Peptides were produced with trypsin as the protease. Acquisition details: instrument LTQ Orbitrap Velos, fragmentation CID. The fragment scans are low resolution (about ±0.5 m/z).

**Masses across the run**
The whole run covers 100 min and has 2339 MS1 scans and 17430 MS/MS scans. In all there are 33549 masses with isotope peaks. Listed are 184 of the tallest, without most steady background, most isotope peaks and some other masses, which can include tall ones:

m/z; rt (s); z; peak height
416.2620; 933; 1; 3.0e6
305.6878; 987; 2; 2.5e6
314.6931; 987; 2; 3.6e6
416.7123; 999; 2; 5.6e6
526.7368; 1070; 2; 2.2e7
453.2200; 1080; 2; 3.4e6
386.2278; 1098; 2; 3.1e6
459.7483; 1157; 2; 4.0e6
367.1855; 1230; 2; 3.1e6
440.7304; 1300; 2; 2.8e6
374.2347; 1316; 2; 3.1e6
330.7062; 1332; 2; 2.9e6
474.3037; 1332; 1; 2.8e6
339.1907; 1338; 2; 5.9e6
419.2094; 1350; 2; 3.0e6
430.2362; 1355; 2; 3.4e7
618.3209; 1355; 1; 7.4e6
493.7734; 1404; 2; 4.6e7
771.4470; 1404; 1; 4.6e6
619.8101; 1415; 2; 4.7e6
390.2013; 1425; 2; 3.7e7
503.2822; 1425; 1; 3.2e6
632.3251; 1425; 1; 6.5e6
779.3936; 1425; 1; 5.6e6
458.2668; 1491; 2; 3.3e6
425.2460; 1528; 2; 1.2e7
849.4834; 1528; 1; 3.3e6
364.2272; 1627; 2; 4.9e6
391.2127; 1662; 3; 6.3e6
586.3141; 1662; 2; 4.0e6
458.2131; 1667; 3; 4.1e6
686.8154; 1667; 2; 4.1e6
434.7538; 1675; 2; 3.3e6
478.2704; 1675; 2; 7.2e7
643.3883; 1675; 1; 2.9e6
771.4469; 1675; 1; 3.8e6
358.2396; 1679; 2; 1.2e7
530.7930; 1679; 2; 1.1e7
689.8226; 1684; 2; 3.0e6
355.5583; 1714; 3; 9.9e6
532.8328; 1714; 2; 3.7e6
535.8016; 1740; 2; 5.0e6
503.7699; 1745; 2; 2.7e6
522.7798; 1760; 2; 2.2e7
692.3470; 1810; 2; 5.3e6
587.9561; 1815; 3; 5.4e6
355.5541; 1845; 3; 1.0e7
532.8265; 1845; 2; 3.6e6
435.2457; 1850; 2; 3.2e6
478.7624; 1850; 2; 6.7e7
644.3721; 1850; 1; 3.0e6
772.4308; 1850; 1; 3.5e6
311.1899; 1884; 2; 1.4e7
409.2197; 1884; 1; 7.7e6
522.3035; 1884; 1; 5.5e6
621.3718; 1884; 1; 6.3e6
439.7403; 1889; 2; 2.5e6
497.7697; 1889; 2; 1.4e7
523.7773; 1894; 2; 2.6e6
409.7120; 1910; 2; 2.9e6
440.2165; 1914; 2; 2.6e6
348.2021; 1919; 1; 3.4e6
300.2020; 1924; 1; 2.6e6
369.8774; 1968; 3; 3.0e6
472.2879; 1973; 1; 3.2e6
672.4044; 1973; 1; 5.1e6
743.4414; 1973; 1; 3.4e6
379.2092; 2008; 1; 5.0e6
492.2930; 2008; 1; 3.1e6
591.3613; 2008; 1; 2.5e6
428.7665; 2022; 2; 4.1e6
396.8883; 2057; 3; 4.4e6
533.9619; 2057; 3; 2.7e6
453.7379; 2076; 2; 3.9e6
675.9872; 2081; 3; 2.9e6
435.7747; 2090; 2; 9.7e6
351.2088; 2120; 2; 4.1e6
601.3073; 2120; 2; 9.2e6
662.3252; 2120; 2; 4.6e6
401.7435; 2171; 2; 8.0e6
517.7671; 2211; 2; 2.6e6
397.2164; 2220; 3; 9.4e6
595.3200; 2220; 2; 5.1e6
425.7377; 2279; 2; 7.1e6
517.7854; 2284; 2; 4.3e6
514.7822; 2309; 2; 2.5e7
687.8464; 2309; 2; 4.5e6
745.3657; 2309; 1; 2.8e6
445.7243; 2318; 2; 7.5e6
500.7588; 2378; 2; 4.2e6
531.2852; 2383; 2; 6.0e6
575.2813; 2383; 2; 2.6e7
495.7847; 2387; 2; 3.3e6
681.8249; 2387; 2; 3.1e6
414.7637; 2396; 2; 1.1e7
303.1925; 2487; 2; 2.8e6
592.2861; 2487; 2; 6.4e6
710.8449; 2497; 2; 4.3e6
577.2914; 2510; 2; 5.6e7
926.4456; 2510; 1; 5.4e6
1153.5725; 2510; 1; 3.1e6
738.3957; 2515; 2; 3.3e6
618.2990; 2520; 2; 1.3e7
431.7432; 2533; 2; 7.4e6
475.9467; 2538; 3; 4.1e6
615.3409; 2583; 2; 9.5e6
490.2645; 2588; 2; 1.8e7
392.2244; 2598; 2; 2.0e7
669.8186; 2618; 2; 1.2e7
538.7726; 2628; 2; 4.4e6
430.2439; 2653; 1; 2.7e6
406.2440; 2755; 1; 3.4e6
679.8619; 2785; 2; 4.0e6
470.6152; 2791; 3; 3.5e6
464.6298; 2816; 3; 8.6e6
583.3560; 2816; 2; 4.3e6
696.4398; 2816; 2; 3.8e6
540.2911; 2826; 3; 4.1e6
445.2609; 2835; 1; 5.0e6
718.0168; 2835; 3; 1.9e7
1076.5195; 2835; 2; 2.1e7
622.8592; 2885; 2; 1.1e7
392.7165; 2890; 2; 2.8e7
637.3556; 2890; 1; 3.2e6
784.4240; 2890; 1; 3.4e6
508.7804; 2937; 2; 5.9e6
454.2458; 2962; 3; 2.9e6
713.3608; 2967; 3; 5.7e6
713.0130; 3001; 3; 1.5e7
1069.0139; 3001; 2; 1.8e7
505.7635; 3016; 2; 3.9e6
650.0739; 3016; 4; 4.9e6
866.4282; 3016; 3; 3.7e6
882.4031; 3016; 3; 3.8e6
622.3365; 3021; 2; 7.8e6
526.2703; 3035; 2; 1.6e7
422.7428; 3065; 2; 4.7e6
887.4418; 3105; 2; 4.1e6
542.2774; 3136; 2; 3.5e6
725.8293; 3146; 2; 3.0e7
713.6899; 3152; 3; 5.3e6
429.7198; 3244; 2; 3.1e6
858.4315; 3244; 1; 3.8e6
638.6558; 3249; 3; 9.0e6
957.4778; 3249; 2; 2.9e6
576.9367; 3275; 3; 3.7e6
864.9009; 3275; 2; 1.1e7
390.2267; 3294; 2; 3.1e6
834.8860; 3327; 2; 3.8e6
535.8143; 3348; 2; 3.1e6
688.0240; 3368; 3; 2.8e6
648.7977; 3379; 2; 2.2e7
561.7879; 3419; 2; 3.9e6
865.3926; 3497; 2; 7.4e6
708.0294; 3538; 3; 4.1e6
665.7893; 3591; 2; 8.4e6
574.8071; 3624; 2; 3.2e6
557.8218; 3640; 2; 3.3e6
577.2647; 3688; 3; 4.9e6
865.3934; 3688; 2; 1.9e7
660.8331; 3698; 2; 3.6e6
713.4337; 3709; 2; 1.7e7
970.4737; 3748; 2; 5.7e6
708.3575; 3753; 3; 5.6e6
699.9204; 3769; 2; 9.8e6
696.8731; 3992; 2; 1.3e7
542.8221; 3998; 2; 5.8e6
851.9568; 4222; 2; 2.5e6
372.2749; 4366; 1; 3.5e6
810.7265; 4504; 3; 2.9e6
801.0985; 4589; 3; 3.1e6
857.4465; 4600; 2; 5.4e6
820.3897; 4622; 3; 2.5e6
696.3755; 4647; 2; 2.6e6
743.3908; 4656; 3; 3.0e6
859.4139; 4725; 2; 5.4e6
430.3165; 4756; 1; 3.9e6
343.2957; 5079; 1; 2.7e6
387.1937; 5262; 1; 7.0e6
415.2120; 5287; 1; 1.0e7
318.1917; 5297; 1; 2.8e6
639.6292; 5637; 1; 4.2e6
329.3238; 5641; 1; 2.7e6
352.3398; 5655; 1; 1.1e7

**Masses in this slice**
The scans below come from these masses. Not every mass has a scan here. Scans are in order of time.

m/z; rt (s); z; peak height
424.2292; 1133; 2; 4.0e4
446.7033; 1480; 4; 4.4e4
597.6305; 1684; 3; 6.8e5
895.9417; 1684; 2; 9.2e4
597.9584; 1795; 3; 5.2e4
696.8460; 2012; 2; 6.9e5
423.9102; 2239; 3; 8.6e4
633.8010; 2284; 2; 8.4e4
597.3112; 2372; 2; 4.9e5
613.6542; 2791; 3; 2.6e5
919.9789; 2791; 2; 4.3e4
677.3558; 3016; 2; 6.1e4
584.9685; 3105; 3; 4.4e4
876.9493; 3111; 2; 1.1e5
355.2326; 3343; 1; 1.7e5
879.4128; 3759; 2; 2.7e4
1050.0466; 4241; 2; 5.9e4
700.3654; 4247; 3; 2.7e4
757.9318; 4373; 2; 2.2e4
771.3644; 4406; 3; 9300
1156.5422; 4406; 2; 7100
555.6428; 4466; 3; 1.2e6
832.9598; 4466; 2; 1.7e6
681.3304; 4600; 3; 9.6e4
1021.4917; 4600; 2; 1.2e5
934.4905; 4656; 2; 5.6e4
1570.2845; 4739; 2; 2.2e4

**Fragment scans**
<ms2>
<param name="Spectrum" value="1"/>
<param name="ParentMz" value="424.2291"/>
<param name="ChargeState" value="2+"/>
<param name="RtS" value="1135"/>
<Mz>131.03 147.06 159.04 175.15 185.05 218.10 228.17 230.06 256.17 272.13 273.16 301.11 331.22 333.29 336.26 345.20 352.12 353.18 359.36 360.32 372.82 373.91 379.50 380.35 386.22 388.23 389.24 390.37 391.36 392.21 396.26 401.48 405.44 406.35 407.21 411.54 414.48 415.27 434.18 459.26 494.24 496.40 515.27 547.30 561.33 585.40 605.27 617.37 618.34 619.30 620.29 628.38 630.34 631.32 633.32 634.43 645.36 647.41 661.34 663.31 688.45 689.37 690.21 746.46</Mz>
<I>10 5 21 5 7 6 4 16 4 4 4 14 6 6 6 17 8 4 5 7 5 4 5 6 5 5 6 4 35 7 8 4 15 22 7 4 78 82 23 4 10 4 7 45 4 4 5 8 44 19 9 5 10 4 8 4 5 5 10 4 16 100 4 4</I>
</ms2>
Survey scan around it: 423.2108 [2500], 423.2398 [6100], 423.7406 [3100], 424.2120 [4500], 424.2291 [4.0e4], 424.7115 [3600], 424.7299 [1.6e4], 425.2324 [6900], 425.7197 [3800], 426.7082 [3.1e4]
Possible peptides:
1) SAAALTDAK (prob. 99%)
Peak assignments: y1 = 147.06; y2 = 218.10; y3 = 333.29; y4 = 434.18; y5 = 547.30; y6 = 618.34; y7 = 689.37; y7²⁺ = 345.20; b2 = 159.04; b3 = 230.06; b4 = 301.11; b6 = 515.27; b7 = 630.34; b5-H2O = 396.26; a2 = 131.03; a4 = 273.16; a5 = 386.22; prec-H2O²⁺ = 415.27; y6 isotope = 619.30; b7 isotope = 631.32; y7 isotope = 690.21

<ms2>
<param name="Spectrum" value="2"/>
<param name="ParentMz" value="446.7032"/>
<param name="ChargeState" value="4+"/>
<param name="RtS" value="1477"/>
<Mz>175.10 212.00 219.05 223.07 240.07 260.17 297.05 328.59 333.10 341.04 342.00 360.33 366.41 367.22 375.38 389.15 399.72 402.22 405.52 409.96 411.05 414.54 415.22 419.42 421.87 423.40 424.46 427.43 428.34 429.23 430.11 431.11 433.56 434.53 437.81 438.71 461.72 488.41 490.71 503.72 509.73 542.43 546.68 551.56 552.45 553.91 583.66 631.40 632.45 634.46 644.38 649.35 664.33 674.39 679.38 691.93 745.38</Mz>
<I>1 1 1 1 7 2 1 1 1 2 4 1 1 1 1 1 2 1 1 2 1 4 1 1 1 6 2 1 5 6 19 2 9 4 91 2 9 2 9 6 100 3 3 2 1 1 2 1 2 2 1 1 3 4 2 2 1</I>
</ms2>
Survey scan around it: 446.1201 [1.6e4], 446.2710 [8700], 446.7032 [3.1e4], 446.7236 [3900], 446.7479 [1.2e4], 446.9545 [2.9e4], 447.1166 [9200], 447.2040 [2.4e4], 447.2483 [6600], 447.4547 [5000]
Possible peptides: none found

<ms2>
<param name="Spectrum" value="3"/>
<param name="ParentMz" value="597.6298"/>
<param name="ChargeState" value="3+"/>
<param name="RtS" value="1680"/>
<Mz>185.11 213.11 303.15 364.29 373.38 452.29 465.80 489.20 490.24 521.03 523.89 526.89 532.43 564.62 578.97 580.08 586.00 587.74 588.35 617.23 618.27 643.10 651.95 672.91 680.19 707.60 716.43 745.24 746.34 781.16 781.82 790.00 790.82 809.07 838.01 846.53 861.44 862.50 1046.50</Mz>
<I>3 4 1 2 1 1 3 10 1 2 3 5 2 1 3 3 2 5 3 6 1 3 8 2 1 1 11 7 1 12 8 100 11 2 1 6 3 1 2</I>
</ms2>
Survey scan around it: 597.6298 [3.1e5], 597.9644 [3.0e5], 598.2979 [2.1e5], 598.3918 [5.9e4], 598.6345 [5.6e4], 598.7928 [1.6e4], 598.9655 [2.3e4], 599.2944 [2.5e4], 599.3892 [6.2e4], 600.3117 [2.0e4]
Possible peptides:
1) VLFSREEGQQQGEQR (prob. 99%)
Peak assignments: y2 = 303.15; y4 = 489.20; y5 = 617.23; y6 = 745.24; y8²⁺ = 465.80; y12²⁺ = 716.43; y13²⁺ = 790.00; y13³⁺ = 526.89; y14²⁺ = 846.53; b2 = 213.11; b7 = 861.44; b9 = 1046.50; b9²⁺ = 523.89; b10²⁺ = 587.74; b11²⁺ = 651.95; b14²⁺ = 809.07; b10-H2O²⁺ = 578.97; a2 = 185.11; y13-H2O²⁺ or y13-NH3²⁺ = 781.16; y4 isotope = 490.24; y5 isotope = 618.27; y6 isotope = 746.34; b7 isotope = 862.50

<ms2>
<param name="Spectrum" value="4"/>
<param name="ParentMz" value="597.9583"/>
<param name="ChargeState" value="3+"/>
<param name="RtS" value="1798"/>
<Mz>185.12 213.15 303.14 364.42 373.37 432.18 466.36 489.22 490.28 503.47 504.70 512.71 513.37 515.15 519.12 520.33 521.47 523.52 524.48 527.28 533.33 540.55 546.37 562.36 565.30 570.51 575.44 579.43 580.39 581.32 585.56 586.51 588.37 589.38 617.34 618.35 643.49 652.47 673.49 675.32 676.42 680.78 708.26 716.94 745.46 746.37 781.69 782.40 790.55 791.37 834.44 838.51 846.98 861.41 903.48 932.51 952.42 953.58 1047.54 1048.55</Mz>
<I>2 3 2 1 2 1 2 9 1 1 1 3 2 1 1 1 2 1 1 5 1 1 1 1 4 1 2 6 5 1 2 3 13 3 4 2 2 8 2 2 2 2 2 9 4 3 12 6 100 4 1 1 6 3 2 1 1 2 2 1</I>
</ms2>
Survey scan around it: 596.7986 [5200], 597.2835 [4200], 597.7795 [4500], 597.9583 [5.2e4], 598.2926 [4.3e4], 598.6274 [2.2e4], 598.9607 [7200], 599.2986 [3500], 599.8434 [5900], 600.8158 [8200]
Compared with scan 3, this peptide measures about 0.99 Da heavier. Recurring here: that scan's b2, b7, y4, y5, y13³⁺ and y14²⁺.
Possible peptides:
1) VLFSREEGQ[+0.9840]QQGEQR (prob. 65%)
2) VLFSREEGQQ[+0.9840]QGEQR (prob. 30%)
Localization is not certain.
Peak assignments (top candidate): y4 = 489.22; y5 = 617.34; y11²⁺ = 673.49; y12²⁺ = 716.94; y13²⁺ = 790.55; y13³⁺ = 527.28; y14²⁺ = 846.98; b2 = 213.15; b7 = 861.41; b10²⁺ = 588.37; b11²⁺ = 652.47; b10-H2O²⁺ = 579.43; b11-H2O²⁺ = 643.49; a2 = 185.12; y13-H2O²⁺ or y13-NH3²⁺ = 781.69; y4 isotope = 490.28; y5 isotope = 618.35

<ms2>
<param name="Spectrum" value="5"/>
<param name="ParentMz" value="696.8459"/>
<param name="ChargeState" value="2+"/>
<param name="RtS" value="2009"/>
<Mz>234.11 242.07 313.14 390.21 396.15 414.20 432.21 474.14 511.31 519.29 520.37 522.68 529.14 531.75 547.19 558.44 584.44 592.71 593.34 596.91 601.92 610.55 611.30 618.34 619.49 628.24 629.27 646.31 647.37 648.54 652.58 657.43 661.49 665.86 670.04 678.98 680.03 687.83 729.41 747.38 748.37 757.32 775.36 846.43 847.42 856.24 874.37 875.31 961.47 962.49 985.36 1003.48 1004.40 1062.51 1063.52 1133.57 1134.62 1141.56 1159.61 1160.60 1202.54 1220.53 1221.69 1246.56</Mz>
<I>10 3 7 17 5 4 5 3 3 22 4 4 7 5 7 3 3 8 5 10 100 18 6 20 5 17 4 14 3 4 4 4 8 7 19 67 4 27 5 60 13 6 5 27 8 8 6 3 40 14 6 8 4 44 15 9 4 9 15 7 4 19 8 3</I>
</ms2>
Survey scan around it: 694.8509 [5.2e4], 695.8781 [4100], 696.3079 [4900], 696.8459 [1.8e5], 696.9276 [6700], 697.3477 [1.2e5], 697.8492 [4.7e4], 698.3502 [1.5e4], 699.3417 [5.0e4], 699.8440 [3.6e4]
Possible peptides:
1) ATSATDVEVEGVSK (prob. 99%)
Peak assignments: y2 = 234.11; y4 = 390.21; y5 = 519.29; y6 = 618.34; y7 = 747.38; y8 = 846.43; y9 = 961.47; y10 = 1062.51; y10²⁺ = 531.75; y11 = 1133.57; y12 = 1220.53; y13²⁺ = 661.49; b5 = 432.21; b6 = 547.19; b7 = 646.31; b8 = 775.36; b9 = 874.37; b10 = 1003.48; b12 = 1159.61; b13 = 1246.56; y7-H2O = 729.41; y12-H2O = 1202.54; y12-H2O²⁺ = 601.92; b3-H2O = 242.07; b4-H2O = 313.14; b5-H2O = 414.20; b6-H2O = 529.14; b7-H2O = 628.24; b8-H2O = 757.32; b10-H2O = 985.36; b12-H2O = 1141.56; prec-H2O²⁺ = 687.83; y5 isotope = 520.37; y6 isotope = 619.49; b7-H2O isotope = 629.27; b7 isotope = 647.37; y7 isotope = 748.37; y8 isotope = 847.42; b9 isotope = 875.31; y9 isotope = 962.49; b10 isotope = 1004.40; y10 isotope = 1063.52; y11 isotope = 1134.62; b12 isotope = 1160.60; y12 isotope = 1221.69

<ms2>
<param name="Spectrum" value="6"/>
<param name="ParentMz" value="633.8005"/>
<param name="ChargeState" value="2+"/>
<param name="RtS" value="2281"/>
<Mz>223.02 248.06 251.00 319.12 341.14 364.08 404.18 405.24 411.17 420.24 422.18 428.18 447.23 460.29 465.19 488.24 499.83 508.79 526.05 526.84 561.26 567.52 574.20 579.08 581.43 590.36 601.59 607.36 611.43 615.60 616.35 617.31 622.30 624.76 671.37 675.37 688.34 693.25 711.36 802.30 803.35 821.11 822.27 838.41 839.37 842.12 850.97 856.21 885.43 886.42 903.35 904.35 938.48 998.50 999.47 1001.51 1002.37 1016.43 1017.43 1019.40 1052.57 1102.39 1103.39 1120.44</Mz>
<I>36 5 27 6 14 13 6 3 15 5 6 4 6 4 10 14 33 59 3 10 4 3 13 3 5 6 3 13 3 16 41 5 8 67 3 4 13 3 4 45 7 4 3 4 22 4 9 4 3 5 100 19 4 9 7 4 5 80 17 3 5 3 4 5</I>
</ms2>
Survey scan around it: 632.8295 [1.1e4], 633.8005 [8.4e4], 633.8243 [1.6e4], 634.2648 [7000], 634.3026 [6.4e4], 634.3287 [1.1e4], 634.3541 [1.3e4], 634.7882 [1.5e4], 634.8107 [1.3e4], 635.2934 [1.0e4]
Possible peptides:
1) SYLTNNYYTK (prob. 99%)
Peak assignments: y2 = 248.06; y3 = 411.17; y4 = 574.20; y5 = 688.34; y6 = 802.30; y7 = 903.35; y8 = 1016.43; y8²⁺ = 508.79; y9²⁺ = 590.36; b2 = 251.00; b3 = 364.08; b4 = 465.19; b5 = 579.08; b6 = 693.25; b7 = 856.21; b8 = 1019.40; b9 = 1120.44; y7-H2O = 885.43; y7-NH3 = 886.42; y8-H2O = 998.50; y8-H2O²⁺ = 499.83; b4-H2O = 447.23; b5-H2O = 561.26; b6-H2O = 675.37; b7-H2O = 838.41; b7-NH3 = 839.37; b8-H2O = 1001.51; b8-NH3 = 1002.37; b9-H2O = 1102.39; b9-NH3 = 1103.39; a2 = 223.02; prec-H2O²⁺ = 624.76; y6 isotope = 803.35; y7 isotope = 904.35; y8 isotope = 1017.43

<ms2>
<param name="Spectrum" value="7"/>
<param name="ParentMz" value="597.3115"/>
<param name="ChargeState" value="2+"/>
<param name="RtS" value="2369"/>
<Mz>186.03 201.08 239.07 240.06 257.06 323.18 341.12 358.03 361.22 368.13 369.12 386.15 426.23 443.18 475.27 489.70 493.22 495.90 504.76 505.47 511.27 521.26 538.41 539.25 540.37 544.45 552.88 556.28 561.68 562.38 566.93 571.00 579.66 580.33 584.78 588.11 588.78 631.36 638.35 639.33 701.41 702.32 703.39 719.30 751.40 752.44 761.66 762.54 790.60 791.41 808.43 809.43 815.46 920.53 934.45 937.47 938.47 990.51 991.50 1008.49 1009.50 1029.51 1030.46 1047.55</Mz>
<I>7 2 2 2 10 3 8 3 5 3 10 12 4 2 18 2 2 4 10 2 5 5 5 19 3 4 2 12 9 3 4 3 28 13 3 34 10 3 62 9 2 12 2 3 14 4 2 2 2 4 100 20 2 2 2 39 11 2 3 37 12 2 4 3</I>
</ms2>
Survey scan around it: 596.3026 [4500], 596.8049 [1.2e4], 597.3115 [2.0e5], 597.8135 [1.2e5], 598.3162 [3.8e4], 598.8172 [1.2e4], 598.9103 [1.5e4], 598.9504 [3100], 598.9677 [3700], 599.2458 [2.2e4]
Possible peptides:
1) ANAEGLYNTLK (prob. 99%)
Peak assignments: y3 = 361.22; y4 = 475.27; y5 = 638.35; y6 = 751.40; y7 = 808.43; y8 = 937.47; y9 = 1008.49; y9²⁺ = 504.76; y10²⁺ = 561.68; b2 = 186.03; b3 = 257.06; b4 = 386.15; b5 = 443.18; b6 = 556.28; b7 = 719.30; b9 = 934.45; b10 = 1047.55; y7-NH3 = 791.41; y8-NH3 = 920.53; y9-H2O = 990.51; y9-NH3 = 991.50; b3-H2O = 239.07; b4-H2O = 368.13; b4-NH3 = 369.12; b5-NH3 = 426.23; b6-NH3 = 539.25; b7-H2O = 701.41; b7-NH3 = 702.32; b8-H2O = 815.46; b10-H2O = 1029.51; b10-NH3 = 1030.46; prec-H2O²⁺ = 588.11; b6-NH3 isotope = 540.37; y5 isotope = 639.33; b7-NH3 isotope = 703.39; y6 isotope = 752.44; y7 isotope = 809.43; y8 isotope = 938.47; y9 isotope = 1009.50

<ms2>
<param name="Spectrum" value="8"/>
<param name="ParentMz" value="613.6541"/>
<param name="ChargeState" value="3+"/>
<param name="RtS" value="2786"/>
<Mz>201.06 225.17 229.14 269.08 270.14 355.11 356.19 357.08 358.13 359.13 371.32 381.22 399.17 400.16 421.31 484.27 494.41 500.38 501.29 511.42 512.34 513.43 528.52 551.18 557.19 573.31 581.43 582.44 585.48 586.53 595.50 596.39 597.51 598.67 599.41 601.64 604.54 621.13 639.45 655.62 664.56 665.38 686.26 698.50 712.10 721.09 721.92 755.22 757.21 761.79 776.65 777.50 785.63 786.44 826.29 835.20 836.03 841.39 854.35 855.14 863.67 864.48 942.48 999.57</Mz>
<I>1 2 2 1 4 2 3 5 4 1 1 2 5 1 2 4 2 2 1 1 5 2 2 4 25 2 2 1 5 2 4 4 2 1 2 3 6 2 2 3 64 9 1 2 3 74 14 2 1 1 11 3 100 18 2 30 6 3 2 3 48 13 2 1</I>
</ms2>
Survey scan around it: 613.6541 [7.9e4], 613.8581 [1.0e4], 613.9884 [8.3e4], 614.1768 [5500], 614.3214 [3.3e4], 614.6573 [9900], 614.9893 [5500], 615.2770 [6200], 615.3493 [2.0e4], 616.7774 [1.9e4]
Possible peptides:
1) LGVELSANTLSDKYNSK (prob. 99%)
Peak assignments: y7 = 841.39; y10²⁺ = 585.48; y12²⁺ = 664.56; y13²⁺ = 721.09; y14²⁺ = 785.63; y15²⁺ = 835.20; y15³⁺ = 557.19; y16²⁺ = 863.67; b3 = 270.14; b4 = 399.17; b5 = 512.34; b6 = 599.41; b6-H2O = 581.43; a5 = 484.27; y14-H2O²⁺ or y14-NH3²⁺ = 776.65; b4 isotope = 400.16; b5 isotope = 513.43

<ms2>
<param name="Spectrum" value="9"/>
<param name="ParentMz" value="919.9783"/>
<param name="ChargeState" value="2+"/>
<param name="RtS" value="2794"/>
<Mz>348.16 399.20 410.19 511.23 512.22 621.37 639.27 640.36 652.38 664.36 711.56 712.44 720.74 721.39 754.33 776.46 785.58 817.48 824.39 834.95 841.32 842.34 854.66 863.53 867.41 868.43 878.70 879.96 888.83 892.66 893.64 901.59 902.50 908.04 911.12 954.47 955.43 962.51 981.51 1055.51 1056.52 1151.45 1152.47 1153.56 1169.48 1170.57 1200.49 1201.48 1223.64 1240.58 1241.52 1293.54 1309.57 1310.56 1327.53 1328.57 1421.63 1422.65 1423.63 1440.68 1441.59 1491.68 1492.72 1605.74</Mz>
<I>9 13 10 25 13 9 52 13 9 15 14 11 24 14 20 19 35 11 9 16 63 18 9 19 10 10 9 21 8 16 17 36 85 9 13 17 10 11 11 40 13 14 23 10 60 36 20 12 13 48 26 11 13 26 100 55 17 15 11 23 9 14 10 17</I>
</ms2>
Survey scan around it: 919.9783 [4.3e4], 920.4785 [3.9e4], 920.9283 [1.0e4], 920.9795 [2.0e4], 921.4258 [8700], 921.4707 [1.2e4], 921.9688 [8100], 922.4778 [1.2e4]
Same neutral mass as scan 8, at another charge and at about the same time. The peaks in common include that scan's b4, b5, y7, y12²⁺, y13²⁺, y14²⁺, y15²⁺ and y16²⁺.
Possible peptides:
1) LGVELSANTLSDKYNSK (prob. 99%)
Peak assignments: y3 = 348.16; y4 = 511.23; y5 = 639.27; y6 = 754.33; y7 = 841.32; y8 = 954.47; y9 = 1055.51; y10 = 1169.48; y11 = 1240.58; y12 = 1327.53; y12²⁺ = 664.36; y13 = 1440.68; y13²⁺ = 720.74; y14²⁺ = 785.58; y15²⁺ = 834.95; y16²⁺ = 863.53; b4 = 399.20; b5 = 512.22; b12 = 1200.49; b14 = 1491.68; b15 = 1605.74; y7-NH3 = 824.39; y10-NH3 = 1152.47; y12-H2O = 1309.57; b7-H2O = 652.38; b9-H2O = 867.41; b9-NH3 = 868.43; b10-NH3 = 981.51; y12-NH3 or b13-H2O = 1310.56; prec-H2O²⁺ = 911.12; y5 isotope = 640.36; y7 isotope = 842.34; y8 isotope = 955.43; y9 isotope = 1056.52; y10-NH3 isotope = 1153.56; y10 isotope = 1170.57; b12 isotope = 1201.48; y11 isotope = 1241.52; y13 isotope = 1441.59; b14 isotope = 1492.72

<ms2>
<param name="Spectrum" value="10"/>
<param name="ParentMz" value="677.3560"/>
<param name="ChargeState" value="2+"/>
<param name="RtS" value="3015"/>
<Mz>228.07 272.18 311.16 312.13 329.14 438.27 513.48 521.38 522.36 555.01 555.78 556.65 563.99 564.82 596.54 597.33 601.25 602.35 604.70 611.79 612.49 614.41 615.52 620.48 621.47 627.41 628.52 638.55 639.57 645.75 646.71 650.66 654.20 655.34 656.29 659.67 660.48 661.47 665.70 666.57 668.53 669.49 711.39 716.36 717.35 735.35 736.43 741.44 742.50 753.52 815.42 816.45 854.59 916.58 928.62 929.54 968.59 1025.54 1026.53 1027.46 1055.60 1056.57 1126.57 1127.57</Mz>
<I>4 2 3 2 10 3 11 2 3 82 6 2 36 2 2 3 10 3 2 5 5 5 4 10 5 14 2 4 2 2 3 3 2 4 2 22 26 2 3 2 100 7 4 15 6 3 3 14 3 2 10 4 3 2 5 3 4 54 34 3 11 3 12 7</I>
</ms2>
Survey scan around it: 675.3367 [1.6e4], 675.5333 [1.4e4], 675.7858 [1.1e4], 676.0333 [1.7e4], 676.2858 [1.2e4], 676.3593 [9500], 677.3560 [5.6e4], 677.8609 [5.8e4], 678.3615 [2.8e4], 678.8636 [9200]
Possible peptides:
1) LNTPLVDYYQK (prob. 99%)
Peak assignments: y3 = 438.27; y4 = 601.25; y5 = 716.36; y6 = 815.42; y7 = 928.62; y8 = 1025.54; y8²⁺ = 513.48; y9 = 1126.57; y9²⁺ = 563.99; b2 = 228.07; b3 = 329.14; b7 = 753.52; b8 = 916.58; y9-H2O²⁺ = 555.01; b3-H2O = 311.16; b5-H2O = 521.38; b5-NH3 = 522.36; b7-H2O = 735.35; b7-NH3 = 736.43; prec-H2O²⁺ = 668.53; y4 isotope = 602.35; y5 isotope = 717.35; y6 isotope = 816.45; y7 isotope = 929.54; y8 isotope = 1026.53; y9 isotope = 1127.57

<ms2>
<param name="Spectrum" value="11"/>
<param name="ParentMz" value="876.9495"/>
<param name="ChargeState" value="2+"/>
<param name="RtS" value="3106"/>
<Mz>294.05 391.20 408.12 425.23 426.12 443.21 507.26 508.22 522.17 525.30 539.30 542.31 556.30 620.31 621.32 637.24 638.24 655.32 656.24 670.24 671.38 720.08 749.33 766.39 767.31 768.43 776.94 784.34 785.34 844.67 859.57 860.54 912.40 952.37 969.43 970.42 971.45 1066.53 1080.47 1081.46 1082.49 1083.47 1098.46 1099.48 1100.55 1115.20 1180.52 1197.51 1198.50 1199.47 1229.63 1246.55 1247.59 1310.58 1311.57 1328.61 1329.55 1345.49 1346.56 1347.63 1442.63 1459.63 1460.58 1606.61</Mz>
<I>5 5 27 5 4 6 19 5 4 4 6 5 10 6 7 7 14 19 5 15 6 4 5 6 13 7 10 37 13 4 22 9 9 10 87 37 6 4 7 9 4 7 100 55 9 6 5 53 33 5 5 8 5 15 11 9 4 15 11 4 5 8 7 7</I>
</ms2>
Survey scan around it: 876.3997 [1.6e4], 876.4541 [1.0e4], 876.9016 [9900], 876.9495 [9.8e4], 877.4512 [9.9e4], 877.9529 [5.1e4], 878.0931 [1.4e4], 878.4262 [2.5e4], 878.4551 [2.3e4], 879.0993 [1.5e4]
Possible peptides:
1) LSNQLVEGQNYVNFK (prob. 99%)
Peak assignments: y2 = 294.05; y3 = 408.12; y4 = 507.26; y5 = 670.24; y7 = 912.40; y8 = 969.43; y9 = 1098.46; y10 = 1197.51; y11 = 1310.58; y13²⁺ = 776.94; b4 = 443.21; b5 = 556.30; b6 = 655.32; b10 = 1083.47; b11 = 1246.55; b12 = 1345.49; b13 = 1459.63; b14 = 1606.61; y3-NH3 = 391.20; y9-H2O = 1080.47; y9-NH3 = 1081.46; y10-NH3 = 1180.52; b4-H2O = 425.23; b5-NH3 = 539.30; b6-H2O = 637.24; b6-NH3 = 638.24; b10-NH3 = 1066.53; b11-NH3 = 1229.63; b12-NH3 = 1328.61; b13-NH3 = 1442.63; b7-NH3 or y6-NH3 = 767.31; y6 or b7 = 784.34; b9-NH3 or y8-NH3 = 952.37; y4 isotope = 508.22; b6 isotope = 656.24; y5 isotope = 671.38; y8 isotope = 970.42; y9-NH3 isotope = 1082.49; y9 isotope = 1099.48; y10 isotope = 1198.50; b11 isotope = 1247.59; y11 isotope = 1311.57; b12-NH3 isotope = 1329.55; b12 isotope = 1346.56; b13 isotope = 1460.58

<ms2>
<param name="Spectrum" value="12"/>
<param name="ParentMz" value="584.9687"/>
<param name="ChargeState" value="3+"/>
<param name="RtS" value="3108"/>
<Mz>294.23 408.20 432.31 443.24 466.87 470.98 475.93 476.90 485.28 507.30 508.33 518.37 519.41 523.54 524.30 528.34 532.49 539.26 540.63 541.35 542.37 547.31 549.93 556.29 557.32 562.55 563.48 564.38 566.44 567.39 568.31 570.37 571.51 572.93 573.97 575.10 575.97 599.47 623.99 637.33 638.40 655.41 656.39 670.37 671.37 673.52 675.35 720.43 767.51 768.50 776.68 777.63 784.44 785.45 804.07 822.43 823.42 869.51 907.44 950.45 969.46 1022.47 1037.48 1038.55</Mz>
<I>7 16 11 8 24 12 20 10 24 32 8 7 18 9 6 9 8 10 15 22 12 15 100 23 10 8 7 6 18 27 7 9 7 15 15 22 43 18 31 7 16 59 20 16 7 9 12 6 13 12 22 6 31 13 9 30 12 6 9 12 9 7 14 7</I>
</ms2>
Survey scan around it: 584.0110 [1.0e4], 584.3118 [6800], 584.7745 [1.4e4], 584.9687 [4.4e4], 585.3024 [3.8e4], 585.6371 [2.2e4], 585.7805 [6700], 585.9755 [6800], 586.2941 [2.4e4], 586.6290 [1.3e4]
Same neutral mass as scan 11, in a different charge state and at about the same time. The peaks in common include that scan's b4, b5, b6, y2, y3, y4 and y5.
Possible peptides:
1) LSNQLVEGQNYVNFK (prob. 99%)
Peak assignments: y2 = 294.23; y3 = 408.20; y4 = 507.30; y5 = 670.37; y9²⁺ = 549.93; y10²⁺ = 599.47; b4 = 443.24; b5 = 556.29; b6 = 655.41; b11²⁺ = 623.99; b12²⁺ = 673.52; b14²⁺ = 804.07; b5-NH3 = 539.26; b6-H2O = 637.33; b6-NH3 = 638.40; a5 = 528.34; y8²⁺ or b9²⁺ = 485.28; y6 or b7 = 784.44; y8 or b9 = 969.46; y4 isotope = 508.33; b5 isotope = 557.32; b6 isotope = 656.39; y5 isotope = 671.37

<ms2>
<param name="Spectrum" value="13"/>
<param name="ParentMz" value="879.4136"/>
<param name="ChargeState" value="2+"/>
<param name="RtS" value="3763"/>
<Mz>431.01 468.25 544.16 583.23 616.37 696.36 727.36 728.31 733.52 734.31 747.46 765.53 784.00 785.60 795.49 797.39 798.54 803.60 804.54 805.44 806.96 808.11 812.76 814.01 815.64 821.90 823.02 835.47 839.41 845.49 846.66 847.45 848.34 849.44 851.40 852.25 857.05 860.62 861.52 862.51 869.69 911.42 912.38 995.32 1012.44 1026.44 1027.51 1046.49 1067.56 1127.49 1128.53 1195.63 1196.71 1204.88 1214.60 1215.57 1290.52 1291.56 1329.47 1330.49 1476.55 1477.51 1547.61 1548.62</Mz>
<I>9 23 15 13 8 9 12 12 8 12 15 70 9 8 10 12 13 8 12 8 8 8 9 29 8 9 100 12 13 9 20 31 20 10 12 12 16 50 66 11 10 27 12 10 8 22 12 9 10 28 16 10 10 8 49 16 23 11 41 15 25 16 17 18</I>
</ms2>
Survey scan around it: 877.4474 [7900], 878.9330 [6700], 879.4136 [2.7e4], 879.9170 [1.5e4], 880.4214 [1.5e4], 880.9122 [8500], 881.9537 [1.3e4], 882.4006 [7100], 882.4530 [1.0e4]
Possible peptides:
1) LPAFDSTDNTLDSSFK (prob. 99%)
Peak assignments: y4 = 468.25; y5 = 583.23; y6 = 696.36; y7 = 797.39; y8 = 911.42; y9 = 1026.44; y10 = 1127.49; y11 = 1214.60; y12 = 1329.47; y13 = 1476.55; y14 = 1547.61; y15²⁺ = 823.02; b5 = 544.16; b8 = 847.45; b12 = 1290.52; y14-H2O²⁺ = 765.53; b8 isotope = 848.34; y8 isotope = 912.38; y9 isotope = 1027.51; y10 isotope = 1128.53; y11 isotope = 1215.57; b12 isotope = 1291.56; y12 isotope = 1330.49; y13 isotope = 1477.51; y14 isotope = 1548.62

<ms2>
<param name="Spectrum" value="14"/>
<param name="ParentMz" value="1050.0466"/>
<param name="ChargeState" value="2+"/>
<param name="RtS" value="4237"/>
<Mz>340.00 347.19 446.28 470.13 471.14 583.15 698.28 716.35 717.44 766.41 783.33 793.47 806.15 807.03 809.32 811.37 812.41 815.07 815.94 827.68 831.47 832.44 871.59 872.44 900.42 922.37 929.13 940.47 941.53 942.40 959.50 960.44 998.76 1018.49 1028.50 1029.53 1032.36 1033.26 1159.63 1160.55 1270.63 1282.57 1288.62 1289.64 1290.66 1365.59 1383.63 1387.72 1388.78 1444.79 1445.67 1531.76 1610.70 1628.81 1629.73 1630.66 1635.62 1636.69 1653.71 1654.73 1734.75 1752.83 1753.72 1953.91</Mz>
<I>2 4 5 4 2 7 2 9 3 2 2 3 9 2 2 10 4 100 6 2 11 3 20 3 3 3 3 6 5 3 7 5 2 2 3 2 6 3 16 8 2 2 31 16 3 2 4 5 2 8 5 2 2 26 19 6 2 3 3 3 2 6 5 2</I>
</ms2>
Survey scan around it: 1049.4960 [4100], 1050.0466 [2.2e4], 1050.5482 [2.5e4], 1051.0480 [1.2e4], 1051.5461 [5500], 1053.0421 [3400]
Possible peptides:
1) EIDLPSGVEISQDGNVVTVK (prob. 99%)
Peak assignments: y3 = 347.19; y4 = 446.28; y7 = 716.35; y8 = 831.47; y9 = 959.50; y11 = 1159.63; y12 = 1288.62; y13 = 1387.72; y14 = 1444.79; y15 = 1531.76; y15²⁺ = 766.41; y16 = 1628.81; y16²⁺ = 815.07; y17²⁺ = 871.59; y18²⁺ = 929.13; b8 = 811.37; b9 = 940.47; b13 = 1383.63; b16 = 1653.71; b17 = 1752.83; y10-H2O = 1028.50; y12-H2O = 1270.63; y16-H2O²⁺ = 806.15; b3-H2O = 340.00; b8-H2O = 793.47; b9-H2O = 922.37; b13-H2O = 1365.59; b16-NH3 = 1636.69; b17-H2O = 1734.75; a8 = 783.33; y7 isotope = 717.44; b8 isotope = 812.41; y8 isotope = 832.44; y9 isotope = 960.44; y11 isotope = 1160.55; y12 isotope = 1289.64; y13 isotope = 1388.78; y14 isotope = 1445.67; y16 isotope = 1629.73; b16 isotope = 1654.73; b17 isotope = 1753.72

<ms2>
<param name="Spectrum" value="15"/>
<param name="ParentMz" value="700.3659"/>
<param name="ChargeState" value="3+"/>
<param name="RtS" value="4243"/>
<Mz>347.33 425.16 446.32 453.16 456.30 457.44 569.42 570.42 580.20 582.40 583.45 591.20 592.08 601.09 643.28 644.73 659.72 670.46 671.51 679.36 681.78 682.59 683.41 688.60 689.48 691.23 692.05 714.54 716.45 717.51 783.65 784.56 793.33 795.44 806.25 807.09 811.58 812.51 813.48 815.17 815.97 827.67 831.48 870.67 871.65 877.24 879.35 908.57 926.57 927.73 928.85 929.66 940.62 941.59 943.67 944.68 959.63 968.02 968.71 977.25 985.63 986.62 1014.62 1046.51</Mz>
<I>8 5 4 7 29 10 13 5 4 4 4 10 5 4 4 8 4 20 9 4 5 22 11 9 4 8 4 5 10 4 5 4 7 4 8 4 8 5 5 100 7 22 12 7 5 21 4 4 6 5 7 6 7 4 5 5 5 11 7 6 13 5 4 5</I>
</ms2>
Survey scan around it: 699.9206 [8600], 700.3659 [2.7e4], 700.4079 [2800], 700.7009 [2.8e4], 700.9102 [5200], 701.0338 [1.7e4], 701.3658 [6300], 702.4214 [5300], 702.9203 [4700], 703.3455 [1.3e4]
Same neutral mass as scan 14, at another charge and at about the same time. Recurring here: scan 14's b8, b9, y3, y4, y7, y8, y9 and y16²⁺.
Possible peptides:
1) EIDLPSGVEISQDGNVVTVK (prob. 99%)
Peak assignments: y3 = 347.33; y4 = 446.32; y7 = 716.45; y8 = 831.48; y9 = 959.63; y10 = 1046.51; y16²⁺ = 815.17; y19²⁺ = 985.63; b8 = 811.58; b9 = 940.62; b16²⁺ = 827.67; b17²⁺ = 877.24; y8-H2O = 813.48; b19-H2O²⁺ = 968.02; y7 isotope = 717.51; b8 isotope = 812.51

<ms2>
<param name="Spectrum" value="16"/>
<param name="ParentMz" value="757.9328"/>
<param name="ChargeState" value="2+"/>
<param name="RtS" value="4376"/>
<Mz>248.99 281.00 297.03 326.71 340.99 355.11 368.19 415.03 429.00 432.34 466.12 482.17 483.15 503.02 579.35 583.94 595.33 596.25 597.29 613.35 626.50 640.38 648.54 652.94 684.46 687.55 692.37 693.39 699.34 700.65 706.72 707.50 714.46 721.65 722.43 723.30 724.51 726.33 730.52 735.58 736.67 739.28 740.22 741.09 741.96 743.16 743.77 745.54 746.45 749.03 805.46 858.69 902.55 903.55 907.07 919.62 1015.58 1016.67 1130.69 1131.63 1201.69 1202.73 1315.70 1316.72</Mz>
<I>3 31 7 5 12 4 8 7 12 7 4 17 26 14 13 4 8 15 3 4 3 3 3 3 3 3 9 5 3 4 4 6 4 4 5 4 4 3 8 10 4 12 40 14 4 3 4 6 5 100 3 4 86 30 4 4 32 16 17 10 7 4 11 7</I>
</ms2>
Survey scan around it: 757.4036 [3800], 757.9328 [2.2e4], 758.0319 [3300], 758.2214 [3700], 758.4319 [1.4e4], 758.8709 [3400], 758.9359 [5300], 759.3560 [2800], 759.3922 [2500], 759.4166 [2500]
Possible peptides:
1) QANADLPIIFLTAK (prob. 50%)
2) QANADIPIIFLTAK (prob. 50%)
The I/L forms fit the peaks equally well.
Peak assignments (top candidate): y4 = 432.34; y5 = 579.35; y6 = 692.37; y8 = 902.55; y9 = 1015.58; y10 = 1130.69; y11 = 1201.69; y12 = 1315.70; b6 = 613.35; b3-NH3 = 297.03; b4-NH3 = 368.19; b5-H2O = 482.17; b5-NH3 = 483.15; b6-H2O = 595.33; b6-NH3 = 596.25; prec-H2O²⁺ = 749.03; b6-NH3 isotope = 597.29; y8 isotope = 903.55; y9 isotope = 1016.67; y10 isotope = 1131.63; y11 isotope = 1202.73; y12 isotope = 1316.72

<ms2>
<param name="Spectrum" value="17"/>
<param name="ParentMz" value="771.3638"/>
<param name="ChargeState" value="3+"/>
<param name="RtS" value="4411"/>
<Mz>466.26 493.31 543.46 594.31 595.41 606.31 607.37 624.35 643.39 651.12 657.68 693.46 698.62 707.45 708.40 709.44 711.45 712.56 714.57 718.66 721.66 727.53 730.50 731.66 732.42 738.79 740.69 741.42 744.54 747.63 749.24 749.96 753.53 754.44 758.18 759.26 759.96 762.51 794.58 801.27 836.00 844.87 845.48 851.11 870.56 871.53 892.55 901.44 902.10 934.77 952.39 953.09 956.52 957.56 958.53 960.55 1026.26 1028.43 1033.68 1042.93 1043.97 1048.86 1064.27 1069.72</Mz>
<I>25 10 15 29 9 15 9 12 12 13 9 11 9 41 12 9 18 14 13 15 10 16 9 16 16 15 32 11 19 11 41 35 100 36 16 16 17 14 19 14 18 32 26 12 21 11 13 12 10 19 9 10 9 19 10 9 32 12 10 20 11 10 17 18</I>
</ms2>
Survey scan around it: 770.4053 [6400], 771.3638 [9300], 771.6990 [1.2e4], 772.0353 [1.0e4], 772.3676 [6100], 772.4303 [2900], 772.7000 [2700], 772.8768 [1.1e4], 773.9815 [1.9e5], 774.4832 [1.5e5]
Possible peptides:
1) ESFFLSSTEAQQSYLQGFSR (prob. 99%)
Peak assignments: y4 = 466.26; y5 = 594.31; y6 = 707.45; y7 = 870.56; y8 = 957.56; y13²⁺ = 758.18; y15²⁺ = 844.87; y16²⁺ = 901.44; y18²⁺ = 1048.86; b5 = 624.35; b6 = 711.45; b9 = 1028.43; b18²⁺ = 1026.26; b19²⁺ = 1069.72; b4-H2O = 493.31; b5-H2O = 606.31; y5 isotope = 595.41; y6 isotope = 708.40; y7 isotope = 871.53; y8 isotope = 958.53

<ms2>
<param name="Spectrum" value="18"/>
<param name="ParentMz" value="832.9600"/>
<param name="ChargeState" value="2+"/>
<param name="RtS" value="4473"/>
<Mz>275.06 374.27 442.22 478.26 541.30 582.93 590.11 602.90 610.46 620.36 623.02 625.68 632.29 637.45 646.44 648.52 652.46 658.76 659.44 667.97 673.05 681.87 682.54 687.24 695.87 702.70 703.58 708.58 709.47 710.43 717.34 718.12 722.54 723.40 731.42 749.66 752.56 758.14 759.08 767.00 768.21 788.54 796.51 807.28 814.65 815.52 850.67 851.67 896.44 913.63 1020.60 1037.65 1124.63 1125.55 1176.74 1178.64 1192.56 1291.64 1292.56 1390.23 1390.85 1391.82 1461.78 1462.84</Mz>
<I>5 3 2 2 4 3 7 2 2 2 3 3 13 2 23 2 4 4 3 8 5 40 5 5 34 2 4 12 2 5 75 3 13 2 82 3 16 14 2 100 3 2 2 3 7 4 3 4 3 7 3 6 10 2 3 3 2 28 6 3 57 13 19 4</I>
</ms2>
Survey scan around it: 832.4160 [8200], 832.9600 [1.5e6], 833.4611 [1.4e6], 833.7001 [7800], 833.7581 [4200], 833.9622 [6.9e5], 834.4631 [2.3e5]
Possible peptides:
1) VTQLVSWVHQIVAAN (prob. 99%)
Peak assignments: y3 = 275.06; y4 = 374.27; y7 = 752.56; y8 = 851.67; y9 = 1037.65; y10 = 1124.63; b4 = 442.22; b5 = 541.30; b7 = 814.65; b8 = 913.63; b10 = 1178.64; b11 = 1291.64; b11²⁺ = 646.44; b12 = 1390.85; b12²⁺ = 695.87; b13 = 1461.78; b13²⁺ = 731.42; b14²⁺ = 767.00; y9-NH3 = 1020.60; b6-H2O = 610.46; b7-H2O = 796.51; b8-NH3 = 896.44; b13-H2O²⁺ = 722.54; b14-H2O²⁺ = 758.14; b7 isotope = 815.52; y10 isotope = 1125.55; b11 isotope = 1292.56; b12 isotope = 1391.82; b13 isotope = 1462.84

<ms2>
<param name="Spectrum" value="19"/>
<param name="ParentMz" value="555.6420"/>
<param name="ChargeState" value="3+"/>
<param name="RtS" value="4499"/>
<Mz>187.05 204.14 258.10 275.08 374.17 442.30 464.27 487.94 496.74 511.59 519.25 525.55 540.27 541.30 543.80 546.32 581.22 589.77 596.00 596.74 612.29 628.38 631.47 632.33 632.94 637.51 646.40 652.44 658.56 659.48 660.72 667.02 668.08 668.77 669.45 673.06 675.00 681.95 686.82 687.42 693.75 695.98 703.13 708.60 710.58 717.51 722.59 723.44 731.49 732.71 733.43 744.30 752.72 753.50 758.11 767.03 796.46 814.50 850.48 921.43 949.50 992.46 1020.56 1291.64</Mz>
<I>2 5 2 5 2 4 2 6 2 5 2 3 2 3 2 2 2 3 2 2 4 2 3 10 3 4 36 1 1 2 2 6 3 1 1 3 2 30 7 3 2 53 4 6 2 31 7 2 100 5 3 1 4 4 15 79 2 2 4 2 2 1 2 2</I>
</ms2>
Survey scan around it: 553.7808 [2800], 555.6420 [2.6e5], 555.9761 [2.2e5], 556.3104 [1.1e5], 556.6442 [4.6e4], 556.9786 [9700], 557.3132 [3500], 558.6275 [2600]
The same neutral mass as scan 18, in a different charge state and at about the same time. The peaks in common include that scan's b5, b7, b11²⁺, b12²⁺, b13²⁺, b14²⁺, y3 and y4.
Possible peptides:
1) VTQLVSWVHQIVAAN (prob. 99%)
Peak assignments: y2 = 204.14; y3 = 275.08; y4 = 374.17; y11²⁺ = 612.29; b4 = 442.30; b5 = 541.30; b7 = 814.50; b10²⁺ = 589.77; b11²⁺ = 646.40; b12²⁺ = 695.98; b13²⁺ = 731.49; b14²⁺ = 767.03; b11-H2O²⁺ = 637.51; b13-H2O²⁺ = 722.59; b14-H2O²⁺ = 758.11

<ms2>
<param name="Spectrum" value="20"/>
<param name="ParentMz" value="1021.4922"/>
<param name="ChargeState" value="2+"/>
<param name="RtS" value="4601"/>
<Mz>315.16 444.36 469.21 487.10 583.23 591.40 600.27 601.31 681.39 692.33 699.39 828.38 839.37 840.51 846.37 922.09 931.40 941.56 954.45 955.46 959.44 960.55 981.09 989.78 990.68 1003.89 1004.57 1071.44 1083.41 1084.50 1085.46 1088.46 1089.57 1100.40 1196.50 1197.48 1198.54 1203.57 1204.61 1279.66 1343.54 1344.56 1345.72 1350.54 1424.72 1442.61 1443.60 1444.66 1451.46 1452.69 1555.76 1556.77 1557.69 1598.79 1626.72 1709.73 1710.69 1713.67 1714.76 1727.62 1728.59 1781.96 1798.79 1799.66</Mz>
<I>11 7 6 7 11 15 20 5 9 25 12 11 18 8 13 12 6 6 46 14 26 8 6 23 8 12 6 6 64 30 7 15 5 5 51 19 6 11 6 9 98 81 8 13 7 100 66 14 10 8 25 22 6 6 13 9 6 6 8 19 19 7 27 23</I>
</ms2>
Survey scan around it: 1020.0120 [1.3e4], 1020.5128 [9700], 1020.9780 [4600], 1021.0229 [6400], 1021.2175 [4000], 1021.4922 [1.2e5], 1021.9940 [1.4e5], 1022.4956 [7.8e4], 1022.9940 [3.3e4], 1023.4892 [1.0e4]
Possible peptides:
1) AQESAIVM[+15.9949]LEDFTFEAPK (prob. 99%)
Peak assignments: y3 = 315.16; y4 = 444.36; y5 = 591.40; y6 = 692.33; y7 = 839.37; y8 = 954.45; y9 = 1083.41; y10 = 1196.50; y11 = 1343.54; y12 = 1442.61; y13 = 1555.76; y14 = 1626.72; y15 = 1713.67; y16²⁺ = 922.09; b5 = 487.10; b6 = 600.27; b7 = 699.39; b8 = 846.37; b9 = 959.44; b10 = 1088.46; b11 = 1203.57; b12 = 1350.54; b14 = 1598.79; b15 = 1727.62; b16 = 1798.79; y12-H2O = 1424.72; b5-H2O = 469.21; b6-NH3 = 583.23; b7-H2O = 681.39; b8-H2O = 828.38; b9-H2O = 941.56; b10-NH3 = 1071.44; b15-H2O = 1709.73; a9 = 931.40; b6 isotope = 601.31; y7 isotope = 840.51; y8 isotope = 955.46; b9 isotope = 960.55; y9 isotope = 1084.50; b10 isotope = 1089.57; y10 isotope = 1197.48; b11 isotope = 1204.61; y11 isotope = 1344.56; y12 isotope = 1443.60; y13 isotope = 1556.77; b15 isotope = 1728.59; b16 isotope = 1799.66

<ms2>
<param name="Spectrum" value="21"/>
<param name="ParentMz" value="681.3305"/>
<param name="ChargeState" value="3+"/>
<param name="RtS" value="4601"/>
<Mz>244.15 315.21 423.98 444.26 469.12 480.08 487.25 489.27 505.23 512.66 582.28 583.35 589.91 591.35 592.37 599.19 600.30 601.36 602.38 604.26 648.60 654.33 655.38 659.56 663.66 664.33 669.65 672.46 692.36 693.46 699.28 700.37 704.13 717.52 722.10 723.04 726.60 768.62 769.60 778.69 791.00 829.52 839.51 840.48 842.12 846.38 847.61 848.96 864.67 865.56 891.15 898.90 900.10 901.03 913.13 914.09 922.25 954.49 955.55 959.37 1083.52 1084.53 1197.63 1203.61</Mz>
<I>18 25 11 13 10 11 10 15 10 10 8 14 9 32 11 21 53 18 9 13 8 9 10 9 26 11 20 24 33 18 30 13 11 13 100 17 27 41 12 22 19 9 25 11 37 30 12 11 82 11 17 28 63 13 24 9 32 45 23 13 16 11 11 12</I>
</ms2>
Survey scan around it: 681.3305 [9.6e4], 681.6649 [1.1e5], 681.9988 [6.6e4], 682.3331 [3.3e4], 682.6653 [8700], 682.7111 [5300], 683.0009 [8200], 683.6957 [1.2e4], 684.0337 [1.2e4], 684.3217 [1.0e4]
Same neutral mass as scan 20, at another charge and at about the same time. Recurring here: scan 20's y3, y4, y5, y6, y7, y8, y9 and y16²⁺.
Possible peptides:
1) AQESAIVM[+15.9949]LEDFTFEAPK (prob. 99%)
Peak assignments: y2 = 244.15; y3 = 315.21; y4 = 444.26; y5 = 591.35; y6 = 692.36; y7 = 839.51; y8 = 954.49; y9 = 1083.52; y11²⁺ = 672.46; y12²⁺ = 722.10; y13²⁺ = 778.69; y16²⁺ = 922.25; b5 = 487.25; b6 = 600.30; b7 = 699.28; b8 = 846.38; b11 = 1203.61; b13²⁺ = 726.60; b15²⁺ = 864.67; b16²⁺ = 900.10; b6-H2O = 582.28; b13-H2O²⁺ = 717.52; b14-H2O²⁺ = 791.00; y5 isotope = 592.37; b6 isotope = 601.36; y6 isotope = 693.46; b7 isotope = 700.37; y7 isotope = 840.48; y8 isotope = 955.55; y9 isotope = 1084.53

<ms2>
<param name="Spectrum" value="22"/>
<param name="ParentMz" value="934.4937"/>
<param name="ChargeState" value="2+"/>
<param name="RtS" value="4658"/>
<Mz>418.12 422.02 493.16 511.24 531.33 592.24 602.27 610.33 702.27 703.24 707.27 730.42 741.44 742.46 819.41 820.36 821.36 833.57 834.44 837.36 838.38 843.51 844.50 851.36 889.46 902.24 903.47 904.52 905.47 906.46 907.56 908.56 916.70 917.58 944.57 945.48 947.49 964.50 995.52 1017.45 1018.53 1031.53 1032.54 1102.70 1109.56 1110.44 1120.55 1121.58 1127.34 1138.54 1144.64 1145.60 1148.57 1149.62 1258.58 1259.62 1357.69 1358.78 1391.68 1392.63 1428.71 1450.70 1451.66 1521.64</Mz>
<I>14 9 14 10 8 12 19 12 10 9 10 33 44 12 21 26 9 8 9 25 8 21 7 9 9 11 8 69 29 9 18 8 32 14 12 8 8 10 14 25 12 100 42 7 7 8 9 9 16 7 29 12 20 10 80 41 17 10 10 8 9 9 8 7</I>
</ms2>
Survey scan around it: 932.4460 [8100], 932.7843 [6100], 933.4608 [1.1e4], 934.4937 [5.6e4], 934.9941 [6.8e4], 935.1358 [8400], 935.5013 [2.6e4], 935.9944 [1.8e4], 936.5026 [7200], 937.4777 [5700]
Possible peptides:
1) EYFAVNLSTLQALAEAK (prob. 99%)
Peak assignments: y4 = 418.12; y5 = 531.33; y6 = 602.27; y7 = 730.42; y8 = 843.51; y9 = 944.57; y10 = 1031.53; y11 = 1144.64; y12 = 1258.58; y13 = 1357.69; y14 = 1428.71; b4 = 511.24; b5 = 610.33; b7 = 837.36; b10 = 1138.54; b13 = 1450.70; b14 = 1521.64; b3-H2O = 422.02; b4-H2O = 493.16; b5-H2O = 592.24; b6-NH3 = 707.27; b7-H2O = 819.41; b7-NH3 = 820.36; b10-H2O = 1120.55; a10 = 1110.44; b7-NH3 isotope = 821.36; b7 isotope = 838.38; y8 isotope = 844.50; y9 isotope = 945.48; y10 isotope = 1032.54; y11 isotope = 1145.60; y12 isotope = 1259.62; y13 isotope = 1358.78; b13 isotope = 1451.66

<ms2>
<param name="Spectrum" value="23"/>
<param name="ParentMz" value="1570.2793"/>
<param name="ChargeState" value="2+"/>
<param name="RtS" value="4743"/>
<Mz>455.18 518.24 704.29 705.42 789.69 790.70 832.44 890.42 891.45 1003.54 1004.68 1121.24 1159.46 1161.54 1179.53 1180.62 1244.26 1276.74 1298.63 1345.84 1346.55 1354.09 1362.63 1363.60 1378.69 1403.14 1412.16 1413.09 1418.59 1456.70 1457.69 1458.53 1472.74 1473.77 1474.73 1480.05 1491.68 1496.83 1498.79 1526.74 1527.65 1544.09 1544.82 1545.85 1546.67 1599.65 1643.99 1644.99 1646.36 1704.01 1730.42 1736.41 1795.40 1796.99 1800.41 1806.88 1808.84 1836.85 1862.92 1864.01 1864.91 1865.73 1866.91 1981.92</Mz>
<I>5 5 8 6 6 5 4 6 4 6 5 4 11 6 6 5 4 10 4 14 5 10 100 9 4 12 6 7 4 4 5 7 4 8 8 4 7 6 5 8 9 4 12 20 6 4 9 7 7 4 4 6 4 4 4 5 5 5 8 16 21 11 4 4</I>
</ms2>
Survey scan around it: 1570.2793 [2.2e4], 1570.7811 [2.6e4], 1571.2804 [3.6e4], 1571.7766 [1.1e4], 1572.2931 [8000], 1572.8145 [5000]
Possible peptides:
1) AFVVPGFTDADGVGYVAQGEGVLTVIEN[+0.9840]GEK (prob. 80%)
2) another sequence or form (prob. 20%)
Peak assignments: y8 = 890.42; y9 = 1003.54; y13 = 1345.84; y14 = 1473.77; y15 = 1544.82; y16 = 1643.99; y17 = 1806.88; y18 = 1864.01; y27²⁺ = 1362.63; b13 = 1276.74; b15 = 1496.83; y14-NH3 = 1456.70; y15-H2O = 1526.74; y15-NH3 = 1527.65; b12-H2O or y11 = 1159.46; y8 isotope = 891.45; y9 isotope = 1004.68; y14 isotope = 1474.73; y16 isotope = 1644.99; y18 isotope = 1864.91

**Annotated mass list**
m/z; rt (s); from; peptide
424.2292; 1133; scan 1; SAAALTDAK
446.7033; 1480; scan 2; unknown
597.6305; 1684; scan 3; VLFSREEGQQQGEQR
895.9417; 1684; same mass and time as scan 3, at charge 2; VLFSREEGQQQGEQR
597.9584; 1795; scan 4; VLFSREEGQ[+0.9840]QQGEQR (site uncertain)
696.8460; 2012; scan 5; ATSATDVEVEGVSK
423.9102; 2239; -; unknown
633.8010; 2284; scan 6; SYLTNNYYTK
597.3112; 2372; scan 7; ANAEGLYNTLK
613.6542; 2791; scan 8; LGVELSANTLSDKYNSK
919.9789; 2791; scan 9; LGVELSANTLSDKYNSK
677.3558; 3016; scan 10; LNTPLVDYYQK
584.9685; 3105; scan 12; LSNQLVEGQNYVNFK
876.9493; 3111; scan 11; LSNQLVEGQNYVNFK
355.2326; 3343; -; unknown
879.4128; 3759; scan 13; LPAFDSTDNTLDSSFK
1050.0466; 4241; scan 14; EIDLPSGVEISQDGNVVTVK
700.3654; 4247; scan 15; EIDLPSGVEISQDGNVVTVK
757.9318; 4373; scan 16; QANADLPIIFLTAK (I or L uncertain)
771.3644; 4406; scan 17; ESFFLSSTEAQQSYLQGFSR
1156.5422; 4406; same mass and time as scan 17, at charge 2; ESFFLSSTEAQQSYLQGFSR
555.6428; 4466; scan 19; VTQLVSWVHQIVAAN
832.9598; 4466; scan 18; VTQLVSWVHQIVAAN
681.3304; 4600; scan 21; AQESAIVM[+15.9949]LEDFTFEAPK
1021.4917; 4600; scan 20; AQESAIVM[+15.9949]LEDFTFEAPK
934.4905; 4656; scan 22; EYFAVNLSTLQALAEAK
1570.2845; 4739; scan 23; AFVVPGFTDADGVGYVAQGEGVLTVIEN[+0.9840]GEK (uncertain)